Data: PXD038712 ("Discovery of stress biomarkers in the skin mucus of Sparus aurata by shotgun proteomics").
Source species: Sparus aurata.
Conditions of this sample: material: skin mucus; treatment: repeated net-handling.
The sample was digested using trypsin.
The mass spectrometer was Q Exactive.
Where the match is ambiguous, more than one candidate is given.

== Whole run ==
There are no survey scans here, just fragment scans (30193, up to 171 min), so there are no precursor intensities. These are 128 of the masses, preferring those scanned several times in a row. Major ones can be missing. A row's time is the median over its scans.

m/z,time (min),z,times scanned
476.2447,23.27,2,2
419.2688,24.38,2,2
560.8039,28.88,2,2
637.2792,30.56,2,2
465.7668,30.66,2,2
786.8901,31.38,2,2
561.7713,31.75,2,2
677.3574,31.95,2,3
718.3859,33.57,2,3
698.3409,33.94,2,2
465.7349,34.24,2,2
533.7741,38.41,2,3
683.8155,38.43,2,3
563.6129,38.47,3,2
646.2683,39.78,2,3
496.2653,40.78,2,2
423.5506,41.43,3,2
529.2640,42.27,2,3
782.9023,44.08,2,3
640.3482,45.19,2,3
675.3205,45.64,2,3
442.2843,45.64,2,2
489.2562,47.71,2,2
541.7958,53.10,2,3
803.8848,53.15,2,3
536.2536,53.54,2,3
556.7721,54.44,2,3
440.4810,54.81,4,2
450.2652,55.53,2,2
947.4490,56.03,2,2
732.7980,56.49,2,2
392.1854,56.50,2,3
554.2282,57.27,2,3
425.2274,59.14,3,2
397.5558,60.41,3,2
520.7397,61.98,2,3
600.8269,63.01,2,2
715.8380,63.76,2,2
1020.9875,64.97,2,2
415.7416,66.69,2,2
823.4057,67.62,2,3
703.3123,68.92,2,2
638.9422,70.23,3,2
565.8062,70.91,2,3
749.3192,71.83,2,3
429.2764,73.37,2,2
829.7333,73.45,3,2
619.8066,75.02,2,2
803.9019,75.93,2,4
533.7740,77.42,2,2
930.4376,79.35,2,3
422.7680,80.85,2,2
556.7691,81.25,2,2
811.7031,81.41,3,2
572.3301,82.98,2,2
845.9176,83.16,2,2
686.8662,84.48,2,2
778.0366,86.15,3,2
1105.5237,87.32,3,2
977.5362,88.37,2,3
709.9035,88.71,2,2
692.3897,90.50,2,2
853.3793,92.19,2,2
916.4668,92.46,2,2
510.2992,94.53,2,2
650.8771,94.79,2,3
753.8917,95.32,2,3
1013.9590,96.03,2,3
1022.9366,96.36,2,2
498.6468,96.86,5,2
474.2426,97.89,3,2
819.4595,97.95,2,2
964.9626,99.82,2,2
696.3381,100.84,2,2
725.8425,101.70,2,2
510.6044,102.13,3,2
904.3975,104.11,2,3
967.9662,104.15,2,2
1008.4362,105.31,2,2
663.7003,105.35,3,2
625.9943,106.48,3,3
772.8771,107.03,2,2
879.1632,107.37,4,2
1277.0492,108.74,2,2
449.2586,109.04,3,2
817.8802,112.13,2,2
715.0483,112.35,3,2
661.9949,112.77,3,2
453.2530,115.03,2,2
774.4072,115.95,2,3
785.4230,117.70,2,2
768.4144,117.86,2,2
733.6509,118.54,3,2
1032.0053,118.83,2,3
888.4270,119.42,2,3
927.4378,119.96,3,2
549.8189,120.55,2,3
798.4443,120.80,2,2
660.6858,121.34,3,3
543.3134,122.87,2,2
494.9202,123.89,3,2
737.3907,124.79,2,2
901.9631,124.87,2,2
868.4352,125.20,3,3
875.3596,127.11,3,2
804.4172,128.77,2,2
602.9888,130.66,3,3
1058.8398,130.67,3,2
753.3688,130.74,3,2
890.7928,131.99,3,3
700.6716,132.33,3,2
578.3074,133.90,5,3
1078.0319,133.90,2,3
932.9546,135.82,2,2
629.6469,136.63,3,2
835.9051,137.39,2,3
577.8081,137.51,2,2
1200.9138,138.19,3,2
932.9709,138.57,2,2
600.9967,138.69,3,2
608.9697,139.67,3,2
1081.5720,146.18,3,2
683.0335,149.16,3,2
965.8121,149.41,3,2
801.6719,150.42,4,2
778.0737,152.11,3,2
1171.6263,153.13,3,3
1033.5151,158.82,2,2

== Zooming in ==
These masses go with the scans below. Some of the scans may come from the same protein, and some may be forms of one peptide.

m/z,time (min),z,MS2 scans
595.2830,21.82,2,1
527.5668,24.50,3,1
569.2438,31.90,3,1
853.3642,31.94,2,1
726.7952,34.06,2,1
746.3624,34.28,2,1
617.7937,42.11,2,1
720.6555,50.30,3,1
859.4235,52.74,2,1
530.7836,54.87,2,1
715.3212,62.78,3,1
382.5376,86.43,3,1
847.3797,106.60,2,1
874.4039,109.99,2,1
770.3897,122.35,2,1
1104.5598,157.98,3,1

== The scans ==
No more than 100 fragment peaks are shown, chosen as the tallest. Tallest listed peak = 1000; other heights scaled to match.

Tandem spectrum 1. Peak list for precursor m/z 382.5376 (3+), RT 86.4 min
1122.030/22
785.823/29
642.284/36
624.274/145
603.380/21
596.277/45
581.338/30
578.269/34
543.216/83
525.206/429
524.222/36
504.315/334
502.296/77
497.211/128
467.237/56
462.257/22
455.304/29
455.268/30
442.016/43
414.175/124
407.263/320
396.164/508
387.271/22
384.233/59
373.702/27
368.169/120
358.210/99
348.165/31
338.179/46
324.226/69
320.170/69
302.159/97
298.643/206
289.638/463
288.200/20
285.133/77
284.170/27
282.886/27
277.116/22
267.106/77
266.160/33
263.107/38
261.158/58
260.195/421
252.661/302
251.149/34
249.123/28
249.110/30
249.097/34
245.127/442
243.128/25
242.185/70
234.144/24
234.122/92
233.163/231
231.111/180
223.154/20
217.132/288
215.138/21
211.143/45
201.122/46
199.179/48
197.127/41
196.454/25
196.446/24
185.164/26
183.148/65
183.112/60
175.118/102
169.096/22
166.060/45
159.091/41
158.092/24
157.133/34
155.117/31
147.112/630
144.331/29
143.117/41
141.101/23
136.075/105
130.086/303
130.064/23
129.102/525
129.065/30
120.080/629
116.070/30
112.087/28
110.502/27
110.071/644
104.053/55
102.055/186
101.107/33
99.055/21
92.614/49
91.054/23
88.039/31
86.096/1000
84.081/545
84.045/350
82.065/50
Possible identities: {"EFHEVPFLK": "confident"}
Annotation:
m/z 147.112: y1+
m/z 260.195: y2+
m/z 407.263: y3+
m/z 504.315: y4+
m/z 252.661: y4++
m/z 603.380: y5+
m/z 277.116: b2+
m/z 414.175: b3+
m/z 543.216: b4+
m/z 642.284: b5+
m/z 129.102: y1-H2O+
m/z 130.086: y1-NH3+
m/z 242.185: y2-H2O+
m/z 396.164: b3-H2O+
m/z 525.206: b4-H2O+
m/z 263.107: b4-H2O++
m/z 624.274: b5-H2O+
m/z 102.055: a1+
m/z 249.123: a2+
m/z 197.127: int. VP
m/z 217.132: int. PF-CO
m/z 233.163: int. FL-CO
m/z 245.127: int. PF
m/z 249.097: int. HE-H2O
m/z 261.158: int. FL
m/z 267.106: int. HE
m/z 285.133: int. FH
m/z 358.210: int. PFL
m/z 84.045: imm E-H2O
m/z 84.081: imm K-NH3
m/z 86.096: imm L/I
m/z 101.107: imm K
m/z 110.071: imm H
m/z 120.080: imm F

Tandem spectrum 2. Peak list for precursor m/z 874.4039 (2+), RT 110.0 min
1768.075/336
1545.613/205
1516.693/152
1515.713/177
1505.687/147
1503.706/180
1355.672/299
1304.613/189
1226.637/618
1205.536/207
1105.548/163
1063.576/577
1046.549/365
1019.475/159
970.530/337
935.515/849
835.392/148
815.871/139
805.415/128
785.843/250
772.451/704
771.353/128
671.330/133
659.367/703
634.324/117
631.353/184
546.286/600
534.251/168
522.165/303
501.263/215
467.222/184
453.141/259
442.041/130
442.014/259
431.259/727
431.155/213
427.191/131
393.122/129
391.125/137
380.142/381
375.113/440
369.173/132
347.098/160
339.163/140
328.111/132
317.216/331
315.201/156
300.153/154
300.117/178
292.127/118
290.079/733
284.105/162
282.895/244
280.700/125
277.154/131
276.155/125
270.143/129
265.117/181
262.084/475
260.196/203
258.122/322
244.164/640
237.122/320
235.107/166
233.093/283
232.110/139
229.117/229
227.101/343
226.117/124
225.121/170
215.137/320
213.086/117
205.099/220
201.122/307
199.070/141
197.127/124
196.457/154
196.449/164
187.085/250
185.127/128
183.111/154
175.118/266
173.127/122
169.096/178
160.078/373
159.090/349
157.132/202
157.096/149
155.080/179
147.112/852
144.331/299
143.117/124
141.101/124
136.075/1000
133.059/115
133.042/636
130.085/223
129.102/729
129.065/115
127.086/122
Possible identities: {"MTC[+57.0215]EYQYLLDNGIK": "confident"}
Annotation:
m/z 147.112: y1+
m/z 260.196: y2+
m/z 317.216: y3+
m/z 431.259: y4+
m/z 546.286: y5+
m/z 659.367: y6+
m/z 772.451: y7+
m/z 935.515: y8+
m/z 1063.576: y9+
m/z 1226.637: y10+
m/z 1355.672: y11+
m/z 1515.713: y12+
m/z 233.093: b2+
m/z 393.122: b3+
m/z 522.165: b4+
m/z 129.102: y1-H2O+
m/z 130.085: y1-NH3+
m/z 1046.549: y9-NH3+
m/z 375.113: b3-H2O+
m/z 205.099: a2+
m/z 391.125: int. TC[+57.0215]E
m/z 453.141: int. C[+57.0215]EY
m/z 133.042: imm C(cam)
m/z 136.075: imm Y

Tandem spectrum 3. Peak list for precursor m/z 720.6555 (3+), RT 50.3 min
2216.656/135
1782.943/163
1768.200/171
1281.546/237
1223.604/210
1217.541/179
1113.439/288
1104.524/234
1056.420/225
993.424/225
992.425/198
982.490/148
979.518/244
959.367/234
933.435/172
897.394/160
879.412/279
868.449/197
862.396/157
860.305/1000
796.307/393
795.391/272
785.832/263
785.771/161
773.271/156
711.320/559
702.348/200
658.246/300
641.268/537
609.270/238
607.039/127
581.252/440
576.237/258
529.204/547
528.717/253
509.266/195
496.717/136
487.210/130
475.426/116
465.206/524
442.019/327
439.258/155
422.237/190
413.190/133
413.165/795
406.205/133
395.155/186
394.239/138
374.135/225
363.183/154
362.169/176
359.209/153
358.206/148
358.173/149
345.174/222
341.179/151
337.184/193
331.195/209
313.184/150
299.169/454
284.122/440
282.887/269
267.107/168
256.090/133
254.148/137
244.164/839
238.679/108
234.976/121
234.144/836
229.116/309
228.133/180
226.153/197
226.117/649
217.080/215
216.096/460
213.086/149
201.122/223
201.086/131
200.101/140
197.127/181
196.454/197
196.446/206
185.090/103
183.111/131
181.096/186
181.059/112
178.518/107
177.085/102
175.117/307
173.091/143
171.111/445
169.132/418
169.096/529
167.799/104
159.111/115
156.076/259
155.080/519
Possible identities: {"VAQPADEPAPAGPVSDEPM[+15.9949]EH": "confident"}
Annotation:
m/z 156.076: y1+
m/z 529.204: y4+
m/z 658.246: y5+
m/z 773.271: y6+
m/z 860.305: y7+
m/z 959.367: y8+
m/z 1056.420: y9+
m/z 528.717: y9++
m/z 1113.439: y10+
m/z 1281.546: y12+
m/z 641.268: y12++
m/z 171.111: b2+
m/z 299.169: b3+
m/z 711.320: b7+
m/z 879.412: b9+
m/z 1104.524: b12+
m/z 267.107: y2-H2O+
m/z 465.206: y4-CH4SO+
m/z 796.307: y7-CH4SO+
m/z 992.425: y9-CH4SO+
m/z 496.717: y9-CH4SO++
m/z 1217.541: y12-CH4SO+
m/z 609.270: y12-CH4SO++
m/z 862.396: b9-NH3+
m/z 226.117: int. PAG
m/z 254.148: int. GPV
m/z 284.122: int. PAD
m/z 337.184: int. PAPA
m/z 341.179: int. GPVS
m/z 374.135: int. EPM[+15.9949]
m/z 413.165: int. PADE
m/z 422.237: int. PAGPV
m/z 509.266: int. PAGPVS
m/z 581.252: int. PADEPA
m/z 993.424: y9-CH4SO+ isotope

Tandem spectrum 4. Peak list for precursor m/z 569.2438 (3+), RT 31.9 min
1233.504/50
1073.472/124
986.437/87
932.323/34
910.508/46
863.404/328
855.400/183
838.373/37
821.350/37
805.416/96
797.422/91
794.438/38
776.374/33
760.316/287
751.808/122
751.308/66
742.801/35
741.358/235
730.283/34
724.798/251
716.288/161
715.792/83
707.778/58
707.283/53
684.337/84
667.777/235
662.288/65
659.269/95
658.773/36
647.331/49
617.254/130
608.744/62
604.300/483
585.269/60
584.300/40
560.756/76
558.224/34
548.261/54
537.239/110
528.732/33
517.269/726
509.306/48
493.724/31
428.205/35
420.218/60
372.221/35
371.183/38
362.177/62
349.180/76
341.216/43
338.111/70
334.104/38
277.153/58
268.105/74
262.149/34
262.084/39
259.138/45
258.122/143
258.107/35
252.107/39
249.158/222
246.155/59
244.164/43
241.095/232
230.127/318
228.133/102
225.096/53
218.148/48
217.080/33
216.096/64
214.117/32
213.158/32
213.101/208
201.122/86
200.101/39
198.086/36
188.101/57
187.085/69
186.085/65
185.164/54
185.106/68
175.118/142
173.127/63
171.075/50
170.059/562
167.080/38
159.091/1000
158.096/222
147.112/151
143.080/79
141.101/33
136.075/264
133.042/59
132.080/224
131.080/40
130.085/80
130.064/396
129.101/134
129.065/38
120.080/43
Possible identities: {"WANTC[+57.0215]SMNHSPASSR": "confident"}
Annotation:
m/z 175.118: y1+
m/z 262.149: y2+
m/z 349.180: y3+
m/z 420.218: y4+
m/z 517.269: y5+
m/z 259.138: y5++
m/z 604.300: y6+
m/z 741.358: y7+
m/z 371.183: y7++
m/z 855.400: y8+
m/z 428.205: y8++
m/z 986.437: y9+
m/z 493.724: y9++
m/z 1073.472: y10+
m/z 537.239: y10++
m/z 1233.504: y11+
m/z 617.254: y11++
m/z 667.777: y12++
m/z 724.798: y13++
m/z 760.316: y14++
m/z 258.122: b2+
m/z 362.177: y7-H2O++
m/z 838.373: y8-NH3+
m/z 608.744: y11-NH3++
m/z 658.773: y12-H2O++
m/z 659.269: y12-NH3++
m/z 715.792: y13-H2O++
m/z 716.288: y13-NH3++
m/z 751.308: y14-H2O++
m/z 751.808: y14-NH3++
m/z 230.127: a2+
m/z 186.085: int. AN
m/z 188.101: int. NT-CO
m/z 198.086: int. NT-H2O
m/z 216.096: int. NT
m/z 225.096: int. HS
m/z 252.107: int. NH
m/z 262.084: int. TC[+57.0215]
m/z 133.042: imm C(cam)
m/z 159.091: imm W

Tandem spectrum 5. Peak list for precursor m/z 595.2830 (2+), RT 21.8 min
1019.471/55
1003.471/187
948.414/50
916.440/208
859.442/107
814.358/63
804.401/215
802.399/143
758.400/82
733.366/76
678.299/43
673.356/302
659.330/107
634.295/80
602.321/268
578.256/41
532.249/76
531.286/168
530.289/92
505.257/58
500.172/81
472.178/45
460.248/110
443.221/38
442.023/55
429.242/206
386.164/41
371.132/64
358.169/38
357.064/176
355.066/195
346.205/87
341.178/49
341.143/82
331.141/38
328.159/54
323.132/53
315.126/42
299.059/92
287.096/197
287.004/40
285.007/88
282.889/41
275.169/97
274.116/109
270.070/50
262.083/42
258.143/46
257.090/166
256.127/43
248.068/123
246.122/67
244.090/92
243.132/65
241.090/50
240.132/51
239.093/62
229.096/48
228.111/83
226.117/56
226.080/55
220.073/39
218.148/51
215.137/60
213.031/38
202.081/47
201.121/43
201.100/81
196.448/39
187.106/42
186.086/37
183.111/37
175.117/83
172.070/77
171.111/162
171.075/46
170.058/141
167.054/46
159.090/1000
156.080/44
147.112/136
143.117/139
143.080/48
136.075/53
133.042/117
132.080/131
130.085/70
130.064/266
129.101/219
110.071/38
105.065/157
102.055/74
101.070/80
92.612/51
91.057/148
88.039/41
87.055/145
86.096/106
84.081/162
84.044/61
Possible identities: {"WSNEAAANAQK": "confident"}
Annotation:
m/z 147.112: y1+
m/z 275.169: y2+
m/z 346.205: y3+
m/z 460.248: y4+
m/z 531.286: y5+
m/z 602.321: y6+
m/z 673.356: y7+
m/z 802.399: y8+
m/z 916.440: y9+
m/z 1003.471: y10+
m/z 274.116: b2+
m/z 129.101: y1-H2O+
m/z 130.085: y1-NH3+
m/z 258.143: y2-NH3+
m/z 443.221: y4-NH3+
m/z 371.132: b3-NH3+
m/z 500.172: b4-NH3+
m/z 246.122: a2+
m/z 315.126: int. NEA
m/z 328.159: int. AAAN
m/z 386.164: int. NEAA
m/z 84.044: imm E-H2O
m/z 84.081: imm K-NH3
m/z 87.055: imm N
m/z 101.070: imm Q
m/z 102.055: imm E
m/z 159.090: imm W

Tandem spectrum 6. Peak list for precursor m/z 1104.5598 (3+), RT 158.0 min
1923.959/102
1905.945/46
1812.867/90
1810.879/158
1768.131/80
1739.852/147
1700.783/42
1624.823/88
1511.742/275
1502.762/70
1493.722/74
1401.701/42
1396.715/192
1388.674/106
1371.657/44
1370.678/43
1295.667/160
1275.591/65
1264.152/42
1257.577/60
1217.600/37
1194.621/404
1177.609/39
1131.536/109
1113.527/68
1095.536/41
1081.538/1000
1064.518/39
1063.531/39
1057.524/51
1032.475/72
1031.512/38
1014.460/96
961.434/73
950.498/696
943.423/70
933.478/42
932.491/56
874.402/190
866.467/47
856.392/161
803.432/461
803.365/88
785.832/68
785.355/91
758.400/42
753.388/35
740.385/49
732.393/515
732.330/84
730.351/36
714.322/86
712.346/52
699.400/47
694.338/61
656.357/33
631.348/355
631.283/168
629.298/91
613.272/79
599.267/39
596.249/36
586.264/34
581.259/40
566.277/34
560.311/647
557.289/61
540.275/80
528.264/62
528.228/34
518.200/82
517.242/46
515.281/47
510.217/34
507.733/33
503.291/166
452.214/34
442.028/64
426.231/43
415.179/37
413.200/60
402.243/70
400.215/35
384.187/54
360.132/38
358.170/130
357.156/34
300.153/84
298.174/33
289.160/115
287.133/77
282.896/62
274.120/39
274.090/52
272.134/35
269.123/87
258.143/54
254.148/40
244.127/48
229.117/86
Possible identities: {"GTQAC[+57.0215]ITAASAVSGIIADLDTTIMFATAGTLNR": "confident"}
Annotation:
m/z 289.160: y2+
m/z 402.243: y3+
m/z 503.291: y4+
m/z 560.311: y5+
m/z 631.348: y6+
m/z 732.393: y7+
m/z 803.432: y8+
m/z 950.498: y9+
m/z 1081.538: y10+
m/z 1194.621: y11+
m/z 1295.667: y12+
m/z 1396.715: y13+
m/z 1511.742: y14+
m/z 1624.823: y15+
m/z 1739.852: y16+
m/z 1810.879: y17+
m/z 1923.959: y18+
m/z 287.133: b3+
m/z 358.170: b4+
m/z 518.200: b5+
m/z 631.283: b6+
m/z 732.330: b7+
m/z 803.365: b8+
m/z 874.402: b9+
m/z 961.434: b10+
m/z 1032.475: b11+
m/z 1131.536: b12+
m/z 1275.591: b14+
m/z 1388.674: b15+
m/z 272.134: y2-NH3+
m/z 932.491: y9-H2O+
m/z 933.478: y9-NH3+
m/z 1063.531: y10-H2O+
m/z 1064.518: y10-NH3+
m/z 1493.722: y14-H2O+
m/z 1905.945: y18-H2O+
m/z 269.123: b3-H2O+
m/z 613.272: b6-H2O+
m/z 714.322: b7-H2O+
m/z 785.355: b8-H2O+
m/z 856.392: b9-H2O+
m/z 943.423: b10-H2O+
m/z 1014.460: b11-H2O+
m/z 1113.527: b12-H2O+
m/z 1257.577: b14-H2O+
m/z 1371.657: b15-NH3+
m/z 229.117: int. DL
m/z 244.127: int. TAA
m/z 258.143: int. SAV
m/z 274.120: int. C[+57.0215]I
m/z 300.153: int. IAD
m/z 360.132: int. QAC[+57.0215]
m/z 415.179: int. ADLD

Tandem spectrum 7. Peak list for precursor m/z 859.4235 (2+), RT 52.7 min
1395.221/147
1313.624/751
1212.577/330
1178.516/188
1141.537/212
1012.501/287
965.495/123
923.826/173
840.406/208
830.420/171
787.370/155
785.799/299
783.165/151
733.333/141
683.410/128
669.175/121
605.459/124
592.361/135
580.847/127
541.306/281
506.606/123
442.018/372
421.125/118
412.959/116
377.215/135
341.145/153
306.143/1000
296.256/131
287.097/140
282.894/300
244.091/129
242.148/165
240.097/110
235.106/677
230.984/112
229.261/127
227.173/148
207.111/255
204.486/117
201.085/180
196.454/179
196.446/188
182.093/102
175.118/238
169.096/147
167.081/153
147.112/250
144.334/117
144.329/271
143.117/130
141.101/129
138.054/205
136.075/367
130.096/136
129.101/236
Possible identities: {"YAAVTAENDEIGSHIK": "confident"}
Annotation:
m/z 147.112: y1+
m/z 541.306: y5+
m/z 1012.501: y9+
m/z 1141.537: y10+
m/z 1212.577: y11+
m/z 1313.624: y12+
m/z 235.106: b2+
m/z 306.143: b3+
m/z 129.101: y1-H2O+
m/z 207.111: a2+
m/z 242.148: int. AAV
m/z 136.075: imm Y

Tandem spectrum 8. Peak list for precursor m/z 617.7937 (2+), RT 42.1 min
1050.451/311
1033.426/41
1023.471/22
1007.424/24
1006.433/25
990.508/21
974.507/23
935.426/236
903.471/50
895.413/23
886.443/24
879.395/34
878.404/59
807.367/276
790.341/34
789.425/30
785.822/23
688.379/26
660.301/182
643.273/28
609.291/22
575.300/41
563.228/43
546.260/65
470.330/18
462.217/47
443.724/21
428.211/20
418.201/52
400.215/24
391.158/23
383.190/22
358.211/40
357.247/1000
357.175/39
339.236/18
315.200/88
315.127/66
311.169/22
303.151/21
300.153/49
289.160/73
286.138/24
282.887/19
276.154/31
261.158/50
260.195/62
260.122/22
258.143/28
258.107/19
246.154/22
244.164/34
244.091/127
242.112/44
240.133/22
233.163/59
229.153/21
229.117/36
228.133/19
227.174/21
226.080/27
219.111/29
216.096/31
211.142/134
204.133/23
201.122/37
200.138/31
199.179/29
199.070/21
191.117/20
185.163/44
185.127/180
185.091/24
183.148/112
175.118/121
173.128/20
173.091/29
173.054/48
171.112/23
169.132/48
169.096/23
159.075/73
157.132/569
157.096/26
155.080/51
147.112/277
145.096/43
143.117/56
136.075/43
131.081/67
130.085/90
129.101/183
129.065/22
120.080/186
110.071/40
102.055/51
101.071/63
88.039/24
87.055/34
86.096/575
Possible identities: {"ALDGAFNQENR": "confident"}
Annotation:
m/z 175.118: y1+
m/z 289.160: y2+
m/z 418.201: y3+
m/z 546.260: y4+
m/z 660.301: y5+
m/z 807.367: y6+
m/z 878.404: y7+
m/z 935.426: y8+
m/z 1050.451: y9+
m/z 185.127: b2+
m/z 300.153: b3+
m/z 357.175: b4+
m/z 428.211: b5+
m/z 643.273: y5-NH3+
m/z 790.341: y6-NH3+
m/z 1033.426: y9-NH3+
m/z 157.132: a2+
m/z 400.215: a5+
m/z 129.065: int. GA
m/z 173.054: int. DG
m/z 191.117: int. AF-CO
m/z 201.122: int. LD-CO
m/z 216.096: int. EN-CO
m/z 219.111: int. AF
m/z 226.080: int. EN-H2O
m/z 229.117: int. LD
m/z 244.091: int. EN
m/z 258.107: int. QE
m/z 286.138: int. LDG
m/z 391.158: int. DGAF
m/z 86.096: imm L/I
m/z 87.055: imm N
m/z 88.039: imm D
m/z 101.071: imm Q
m/z 102.055: imm E
m/z 120.080: imm F
Apparently also in the isolation window: SATANTILGEEK (2+), giving y1+ 147.112, b2+ 159.075, b3+ 260.122, y2+ 276.154, y4+ 462.217, y5+ 575.300, y6+ 688.379, y7+ 789.425, y8+ 903.471, y9+ 974.507

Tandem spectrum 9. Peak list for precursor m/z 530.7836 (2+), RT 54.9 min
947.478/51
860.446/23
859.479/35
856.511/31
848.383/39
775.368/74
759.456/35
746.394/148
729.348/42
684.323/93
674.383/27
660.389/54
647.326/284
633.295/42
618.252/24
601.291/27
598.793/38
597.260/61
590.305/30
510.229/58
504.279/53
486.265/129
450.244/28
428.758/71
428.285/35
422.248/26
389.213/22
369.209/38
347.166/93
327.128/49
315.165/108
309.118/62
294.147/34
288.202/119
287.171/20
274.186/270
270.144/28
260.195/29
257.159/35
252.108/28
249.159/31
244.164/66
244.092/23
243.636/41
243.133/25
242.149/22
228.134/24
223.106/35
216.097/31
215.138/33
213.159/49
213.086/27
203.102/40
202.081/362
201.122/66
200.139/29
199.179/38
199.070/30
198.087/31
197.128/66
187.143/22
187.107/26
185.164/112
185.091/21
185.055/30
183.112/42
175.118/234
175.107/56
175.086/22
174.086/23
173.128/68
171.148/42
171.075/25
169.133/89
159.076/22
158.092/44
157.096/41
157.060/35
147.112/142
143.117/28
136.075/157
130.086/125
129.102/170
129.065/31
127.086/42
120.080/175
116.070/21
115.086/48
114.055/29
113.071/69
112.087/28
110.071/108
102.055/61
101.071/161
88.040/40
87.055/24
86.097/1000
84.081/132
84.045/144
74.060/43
Possible identities: {"SNLVGC[+57.0215]ALAR": "confident"}
Annotation:
m/z 175.118: y1+
m/z 590.305: y5+
m/z 647.326: y6+
m/z 746.394: y7+
m/z 859.479: y8+
m/z 202.081: b2+
m/z 315.165: b3+
m/z 158.092: y1-NH3+
m/z 185.055: b2-NH3+
m/z 174.086: a2+
m/z 287.171: a3+
m/z 86.097: imm L/I
m/z 87.055: imm N
m/z 112.087: imm R-NH3
Apparently also in the isolation window: VVNHPSLIQDPDVR (3+), giving y2+ 274.186, y3+ 389.213, b4+ 450.244, y4+ 486.265, y5+ 601.291, y6+ 729.348

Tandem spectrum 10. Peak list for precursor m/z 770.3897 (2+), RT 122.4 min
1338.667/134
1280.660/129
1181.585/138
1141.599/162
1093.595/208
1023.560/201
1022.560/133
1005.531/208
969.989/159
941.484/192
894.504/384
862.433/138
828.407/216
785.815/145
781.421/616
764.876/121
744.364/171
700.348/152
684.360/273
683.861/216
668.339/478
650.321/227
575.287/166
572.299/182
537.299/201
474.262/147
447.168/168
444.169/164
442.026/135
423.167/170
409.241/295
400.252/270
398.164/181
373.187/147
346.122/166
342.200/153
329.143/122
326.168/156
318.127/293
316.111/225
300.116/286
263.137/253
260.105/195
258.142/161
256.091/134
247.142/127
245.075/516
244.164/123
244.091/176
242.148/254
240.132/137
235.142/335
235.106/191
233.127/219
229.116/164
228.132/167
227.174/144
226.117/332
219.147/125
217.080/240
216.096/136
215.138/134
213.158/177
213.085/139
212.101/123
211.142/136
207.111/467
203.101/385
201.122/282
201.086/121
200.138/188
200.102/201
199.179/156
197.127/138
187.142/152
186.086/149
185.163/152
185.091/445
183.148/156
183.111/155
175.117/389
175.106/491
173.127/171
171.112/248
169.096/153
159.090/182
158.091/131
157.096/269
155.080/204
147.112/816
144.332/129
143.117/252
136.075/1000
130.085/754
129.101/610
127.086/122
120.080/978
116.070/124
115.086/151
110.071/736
Possible identities: {"TTDEAQIIMQYVK": "confident"}
Annotation:
m/z 147.112: y1+
m/z 409.241: y3+
m/z 537.299: y4+
m/z 668.339: y5+
m/z 781.421: y6+
m/z 894.504: y7+
m/z 1022.560: y8+
m/z 1093.595: y9+
m/z 203.101: b2+
m/z 318.127: b3+
m/z 447.168: b4+
m/z 129.101: y1-H2O+
m/z 130.085: y1-NH3+
m/z 1005.531: y8-NH3+
m/z 185.091: b2-H2O+
m/z 300.116: b3-H2O+
m/z 175.106: a2+
m/z 316.111: int. DEA
m/z 329.143: int. EAQ
m/z 346.122: int. TDE
m/z 373.187: int. IMQ
m/z 423.167: int. MQY
m/z 444.169: int. DEAQ
m/z 136.075: imm Y

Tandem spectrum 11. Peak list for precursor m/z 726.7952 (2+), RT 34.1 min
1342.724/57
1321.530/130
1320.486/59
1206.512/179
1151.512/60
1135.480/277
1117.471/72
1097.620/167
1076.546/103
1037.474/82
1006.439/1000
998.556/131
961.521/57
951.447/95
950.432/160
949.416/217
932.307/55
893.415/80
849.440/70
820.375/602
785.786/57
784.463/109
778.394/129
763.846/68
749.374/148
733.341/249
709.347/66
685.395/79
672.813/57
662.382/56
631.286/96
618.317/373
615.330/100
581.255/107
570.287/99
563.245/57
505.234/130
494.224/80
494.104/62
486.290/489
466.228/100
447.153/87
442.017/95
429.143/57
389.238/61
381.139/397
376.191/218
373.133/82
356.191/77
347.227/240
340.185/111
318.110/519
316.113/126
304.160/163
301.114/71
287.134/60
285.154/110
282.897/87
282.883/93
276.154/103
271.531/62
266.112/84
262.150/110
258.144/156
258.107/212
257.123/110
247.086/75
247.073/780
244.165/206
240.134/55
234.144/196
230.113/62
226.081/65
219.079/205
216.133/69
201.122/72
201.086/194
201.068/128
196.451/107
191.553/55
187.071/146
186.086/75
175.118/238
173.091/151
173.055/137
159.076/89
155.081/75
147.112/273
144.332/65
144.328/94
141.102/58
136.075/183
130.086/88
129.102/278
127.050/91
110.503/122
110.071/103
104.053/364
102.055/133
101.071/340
Possible identities: {"MDAEGESDLENSR": "fairly confident"}
Annotation:
m/z 175.118: y1+
m/z 262.150: y2+
m/z 376.191: y3+
m/z 505.234: y4+
m/z 618.317: y5+
m/z 733.341: y6+
m/z 820.375: y7+
m/z 949.416: y8+
m/z 1006.439: y9+
m/z 1135.480: y10+
m/z 1206.512: y11+
m/z 247.073: b2+
m/z 318.110: b3+
m/z 447.153: b4+
m/z 1117.471: y10-H2O+
m/z 429.143: b4-H2O+
m/z 219.079: a2+
m/z 258.107: int. AEG
m/z 316.113: int. DAE
m/z 373.133: int. DAEG
m/z 102.055: imm E
m/z 104.053: imm M
Apparently also in the isolation window: GDQNSGDYEPIEK (2+), giving y1+ 147.112, b2+ 173.055, y2+ 276.154, b3+ 301.114, y3+ 389.238, y4+ 486.290, y5+ 615.330, y6+ 778.394, y7+ 893.415, y9+ 1037.474, y10+ 1151.512

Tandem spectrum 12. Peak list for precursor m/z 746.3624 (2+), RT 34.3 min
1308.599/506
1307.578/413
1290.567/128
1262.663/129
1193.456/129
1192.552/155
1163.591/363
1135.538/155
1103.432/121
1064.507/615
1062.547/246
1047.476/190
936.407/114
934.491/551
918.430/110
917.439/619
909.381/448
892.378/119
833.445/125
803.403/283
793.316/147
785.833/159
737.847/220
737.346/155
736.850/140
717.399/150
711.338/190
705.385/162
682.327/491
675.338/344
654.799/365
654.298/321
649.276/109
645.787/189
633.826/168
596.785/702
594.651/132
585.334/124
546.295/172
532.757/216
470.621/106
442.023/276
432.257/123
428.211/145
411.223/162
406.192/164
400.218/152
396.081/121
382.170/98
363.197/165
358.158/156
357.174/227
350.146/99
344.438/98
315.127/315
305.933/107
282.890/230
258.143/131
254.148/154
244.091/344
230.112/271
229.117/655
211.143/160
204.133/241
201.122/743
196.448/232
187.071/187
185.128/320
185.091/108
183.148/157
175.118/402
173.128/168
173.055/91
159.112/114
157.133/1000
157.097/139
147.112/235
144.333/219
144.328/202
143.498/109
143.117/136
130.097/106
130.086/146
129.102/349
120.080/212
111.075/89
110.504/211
Relative to scan 8, this peptide measures about 257.14 Da heavier. Shared peaks include that scan's b2+, b4+ and b5+. Shifted by that mass: scan 8's y1+ to 432.257 (y3+ here), y2+ to 546.295 (y4+ here), y3+ to 675.338 (y5+ here), y4+ to 803.403 (y6+ here), y5+ to 917.439 (y7+ here).
Possible identities: {"ALDGAFNQENREK": "confident"}
Annotation:
m/z 147.112: y1+
m/z 432.257: y3+
m/z 546.295: y4+
m/z 675.338: y5+
m/z 803.403: y6+
m/z 917.439: y7+
m/z 1064.507: y8+
m/z 532.757: y8++
m/z 1135.538: y9+
m/z 1192.552: y10+
m/z 596.785: y10++
m/z 1307.578: y11+
m/z 654.298: y11++
m/z 185.128: b2+
m/z 357.174: b4+
m/z 428.211: b5+
m/z 129.102: y1-H2O+
m/z 130.086: y1-NH3+
m/z 258.143: y2-H2O+
m/z 1047.476: y8-NH3+
m/z 1290.567: y11-NH3+
m/z 645.787: y11-NH3++
m/z 157.133: a2+
m/z 400.218: a5+
m/z 737.346: prec-H2O++
m/z 737.847: prec-NH3++
m/z 244.091: int. DGA
m/z 120.080: imm F
m/z 654.799: y11++ isotope
Apparently also in the isolation window: EVVTQTQTLQTSR (2+), giving y1+ 175.118, b2+ 229.117, y3+ 363.197, y6+ 705.385, y7+ 833.445, y8+ 934.491, y9+ 1062.547, y10+ 1163.591, y11+ 1262.663

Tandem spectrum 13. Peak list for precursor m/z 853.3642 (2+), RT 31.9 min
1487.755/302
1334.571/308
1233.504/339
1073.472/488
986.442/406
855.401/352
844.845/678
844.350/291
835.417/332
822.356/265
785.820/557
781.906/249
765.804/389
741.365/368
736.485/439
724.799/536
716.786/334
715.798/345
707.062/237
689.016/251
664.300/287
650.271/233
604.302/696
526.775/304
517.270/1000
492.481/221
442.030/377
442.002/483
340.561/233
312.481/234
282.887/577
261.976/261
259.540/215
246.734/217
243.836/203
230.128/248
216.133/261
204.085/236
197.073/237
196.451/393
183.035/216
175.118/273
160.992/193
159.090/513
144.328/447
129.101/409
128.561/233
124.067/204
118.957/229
Same neutral mass as scan 4, in a different charge state and at about the same time. The peaks in common include scan 4's y5+, y6+, y7+, y8+, y9+, y10+, y11+ and y13++.
Possible identities: {"WANTC[+57.0215]SMNHSPASSR": "confident"}
Annotation:
m/z 175.118: y1+
m/z 517.270: y5+
m/z 604.302: y6+
m/z 741.365: y7+
m/z 855.401: y8+
m/z 986.442: y9+
m/z 1073.472: y10+
m/z 1233.504: y11+
m/z 724.799: y13++
m/z 715.798: y13-H2O++
m/z 230.128: a2+
m/z 844.350: prec-H2O++
m/z 844.845: prec-NH3++
m/z 159.090: imm W

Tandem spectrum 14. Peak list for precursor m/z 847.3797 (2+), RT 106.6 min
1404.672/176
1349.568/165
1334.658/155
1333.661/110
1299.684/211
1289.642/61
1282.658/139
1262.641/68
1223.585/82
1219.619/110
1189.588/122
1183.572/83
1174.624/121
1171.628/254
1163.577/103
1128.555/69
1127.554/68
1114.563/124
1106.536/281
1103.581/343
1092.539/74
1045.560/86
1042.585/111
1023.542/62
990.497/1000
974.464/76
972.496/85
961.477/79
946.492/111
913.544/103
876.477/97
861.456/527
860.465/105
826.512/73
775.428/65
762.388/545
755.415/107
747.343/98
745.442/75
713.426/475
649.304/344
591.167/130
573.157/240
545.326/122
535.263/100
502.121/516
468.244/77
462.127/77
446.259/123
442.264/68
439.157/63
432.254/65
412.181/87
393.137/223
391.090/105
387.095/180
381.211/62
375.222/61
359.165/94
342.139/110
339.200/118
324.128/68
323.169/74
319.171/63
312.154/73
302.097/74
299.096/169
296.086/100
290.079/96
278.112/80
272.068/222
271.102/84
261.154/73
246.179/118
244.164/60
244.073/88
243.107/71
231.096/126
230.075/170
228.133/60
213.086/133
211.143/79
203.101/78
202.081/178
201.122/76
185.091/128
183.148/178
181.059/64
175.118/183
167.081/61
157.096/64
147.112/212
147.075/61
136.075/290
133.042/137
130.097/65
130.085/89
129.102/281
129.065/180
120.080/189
Possible identities: {"EC[+57.0215]DDAIEVLNSC[+57.0215]IR": "confident"}
Annotation:
m/z 175.118: y1+
m/z 535.263: y4+
m/z 649.304: y5+
m/z 762.388: y6+
m/z 861.456: y7+
m/z 990.497: y8+
m/z 1103.581: y9+
m/z 1174.624: y10+
m/z 1289.642: y11+
m/z 1404.672: y12+
m/z 290.079: b2+
m/z 591.167: b5+
m/z 972.496: y8-H2O+
m/z 272.068: b2-H2O+
m/z 387.095: b3-H2O+
m/z 502.121: b4-H2O+
m/z 573.157: b5-H2O+
m/z 302.097: int. DDA
m/z 391.090: int. C[+57.0215]DD
m/z 462.127: int. C[+57.0215]DDA
m/z 133.042: imm C(cam)
Apparently also in the isolation window: YNDIDLTIDEEINK (2+), giving y1+ 147.112, y2+ 261.154, b2+ 278.112, b3+ 393.137, y6+ 747.343, y8+ 961.477, y10+ 1189.588

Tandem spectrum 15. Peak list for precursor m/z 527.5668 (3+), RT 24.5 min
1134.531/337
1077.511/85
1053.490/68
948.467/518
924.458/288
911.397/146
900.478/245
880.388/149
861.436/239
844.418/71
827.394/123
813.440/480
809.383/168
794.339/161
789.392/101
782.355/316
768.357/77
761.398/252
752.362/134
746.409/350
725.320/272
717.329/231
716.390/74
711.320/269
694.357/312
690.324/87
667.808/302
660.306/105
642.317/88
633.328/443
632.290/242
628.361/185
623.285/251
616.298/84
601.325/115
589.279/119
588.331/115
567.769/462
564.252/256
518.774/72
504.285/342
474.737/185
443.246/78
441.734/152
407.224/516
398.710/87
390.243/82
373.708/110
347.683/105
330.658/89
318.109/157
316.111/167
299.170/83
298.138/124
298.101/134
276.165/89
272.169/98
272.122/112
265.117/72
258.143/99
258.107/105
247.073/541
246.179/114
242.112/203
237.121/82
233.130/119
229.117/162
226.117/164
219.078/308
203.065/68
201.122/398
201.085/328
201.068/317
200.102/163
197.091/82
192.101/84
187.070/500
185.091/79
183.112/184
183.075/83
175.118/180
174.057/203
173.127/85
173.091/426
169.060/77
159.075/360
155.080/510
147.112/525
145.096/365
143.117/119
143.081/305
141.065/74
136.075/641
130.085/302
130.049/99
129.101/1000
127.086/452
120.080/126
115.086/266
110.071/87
Relative to scan 11, this peptide measures about 128.10 Da heavier. Shared peaks include that scan's b2+ and b3+. Shifted by that mass: that scan's y2+ to 390.243 (y3+ here), y3+ to 504.285 (y4+ here), y4+ to 633.328 (y5+ here), y5+ to 746.409 (y6+ here), y6+ to 861.436 (y7+ here).
Possible identities: {"MDAEGESDLENSRK": "confident"}
Annotation:
m/z 147.112: y1+
m/z 390.243: y3+
m/z 504.285: y4+
m/z 633.328: y5+
m/z 746.409: y6+
m/z 373.708: y6++
m/z 861.436: y7+
m/z 948.467: y8+
m/z 474.737: y8++
m/z 1077.511: y9+
m/z 1134.531: y10+
m/z 567.769: y10++
m/z 632.290: y11++
m/z 667.808: y12++
m/z 725.320: y13++
m/z 247.073: b2+
m/z 318.109: b3+
m/z 129.101: y1-H2O+
m/z 130.085: y1-NH3+
m/z 616.298: y5-NH3+
m/z 623.285: y11-H2O++
m/z 219.078: a2+
m/z 258.107: int. AEG
m/z 298.101: int. DAE-H2O
m/z 316.111: int. DAE
Apparently also in the isolation window: GPSPQEAIQK (2+), giving b2+ 155.080, b3+ 242.112, y5+ 588.331, y6+ 716.390, y7+ 813.440

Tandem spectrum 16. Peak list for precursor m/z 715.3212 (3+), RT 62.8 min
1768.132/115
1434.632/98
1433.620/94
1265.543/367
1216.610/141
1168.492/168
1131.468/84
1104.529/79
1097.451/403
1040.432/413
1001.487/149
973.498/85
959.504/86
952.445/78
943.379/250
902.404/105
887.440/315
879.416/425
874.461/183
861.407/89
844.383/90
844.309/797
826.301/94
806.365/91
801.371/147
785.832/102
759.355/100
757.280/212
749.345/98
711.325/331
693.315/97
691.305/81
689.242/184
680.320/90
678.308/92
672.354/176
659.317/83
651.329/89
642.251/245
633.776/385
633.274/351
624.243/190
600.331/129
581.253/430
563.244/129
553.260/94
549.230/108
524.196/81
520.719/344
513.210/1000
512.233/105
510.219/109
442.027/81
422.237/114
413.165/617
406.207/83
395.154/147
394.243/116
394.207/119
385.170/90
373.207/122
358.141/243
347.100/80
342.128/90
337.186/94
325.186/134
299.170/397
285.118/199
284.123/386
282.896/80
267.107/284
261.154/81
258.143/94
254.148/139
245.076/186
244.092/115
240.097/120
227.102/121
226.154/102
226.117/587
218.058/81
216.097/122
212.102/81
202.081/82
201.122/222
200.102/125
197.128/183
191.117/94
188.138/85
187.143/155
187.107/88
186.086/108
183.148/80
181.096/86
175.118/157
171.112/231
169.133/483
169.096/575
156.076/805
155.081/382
Against scan 3, the neutral mass is about 16.00 Da lighter. The peaks in common include that scan's b2+, b3+, b7+, b9+, b12+ and y1+. Shifted by that mass: that scan's y4+ to 513.210, y5+ to 642.251, y6+ to 757.280, y7+ to 844.309, y8+ to 943.379.
Possible identities: {"VAQPADEPAPAGPVSDEPMEH": "fairly confident"}
Annotation:
m/z 156.076: y1+
m/z 285.118: y2+
m/z 513.210: y4+
m/z 642.251: y5+
m/z 757.280: y6+
m/z 844.309: y7+
m/z 943.379: y8+
m/z 1040.432: y9+
m/z 520.719: y9++
m/z 1097.451: y10+
m/z 549.230: y10++
m/z 1168.492: y11+
m/z 1265.543: y12+
m/z 633.274: y12++
m/z 1433.620: y14+
m/z 171.112: b2+
m/z 299.170: b3+
m/z 711.325: b7+
m/z 879.416: b9+
m/z 1104.529: b12+
m/z 267.107: y2-H2O+
m/z 624.243: y5-H2O+
m/z 826.301: y7-H2O+
m/z 693.315: b7-H2O+
m/z 861.407: b9-H2O+
m/z 155.081: int. GP
m/z 169.096: int. PA
m/z 169.133: int. PV-CO
m/z 187.107: int. VS
m/z 197.128: int. PV
m/z 200.102: int. AQ
m/z 226.117: int. QP
m/z 227.102: int. EP
m/z 245.076: int. DE
m/z 254.148: int. GPV
m/z 284.123: int. PAD
m/z 325.186: int. AGPV
m/z 337.186: int. PAPA
m/z 342.128: int. DEP
m/z 358.141: int. EPM
m/z 394.207: int. PAPAG
m/z 413.165: int. PADE
m/z 422.237: int. PAGPV
m/z 510.219: int. PADEP
m/z 581.253: int. PADEPA
m/z 633.776: y12++ isotope
m/z 1434.632: y14+ isotope

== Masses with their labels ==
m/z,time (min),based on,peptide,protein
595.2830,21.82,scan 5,WSNEAAANAQK,a variant or close relative of CRISP3
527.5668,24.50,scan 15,MDAEGESDLENSRK,TLN1
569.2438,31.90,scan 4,WANTC[+57.0215]SMNHSPASSR,a variant or close relative of CRISP3
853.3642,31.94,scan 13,WANTC[+57.0215]SMNHSPASSR,a variant or close relative of CRISP3
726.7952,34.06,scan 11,MDAEGESDLENSR,TLN1
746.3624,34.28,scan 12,ALDGAFNQENREK,TLN1
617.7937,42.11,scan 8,ALDGAFNQENR,TLN1
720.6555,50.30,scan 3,VAQPADEPAPAGPVSDEPM[+15.9949]EH,PSMA1
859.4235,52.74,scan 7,YAAVTAENDEIGSHIK,TLN1
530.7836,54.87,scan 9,SNLVGC[+57.0215]ALAR,CRISP3
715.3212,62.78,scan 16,VAQPADEPAPAGPVSDEPMEH,PSMA1
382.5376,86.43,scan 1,EFHEVPFLK,PARP1
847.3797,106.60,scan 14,EC[+57.0215]DDAIEVLNSC[+57.0215]IR,TLN1
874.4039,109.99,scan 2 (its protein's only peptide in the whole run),MTC[+57.0215]EYQYLLDNGIK,DUSP23 (rests on one peptide)
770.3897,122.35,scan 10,TTDEAQIIMQYVK,PARP1
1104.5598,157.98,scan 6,GTQAC[+57.0215]ITAASAVSGIIADLDTTIMFATAGTLNR,TLN1

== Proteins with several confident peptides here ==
- Scans 1 and 10: 2 peptides of Poly [ADP-ribose] polymerase (PARP1, A0A671XE96). These scans cover residues 335-343 and 807-819 of its 1014 residues.
- Scans 4, 5, 9 and 13: 3 peptides of Cysteine rich secretory protein 3 (CRISP3, A0A671VSM2) or of its close relatives.
- Scans 6, 7, 8, 11, 12, 14 and 15: 7 peptides of Talin 1 (TLN1, A0A671YKN7). These scans cover residues 842-855, 1544-1556, 1659-1672, 1873-1888 and 1945-1977 of its 2514 residues.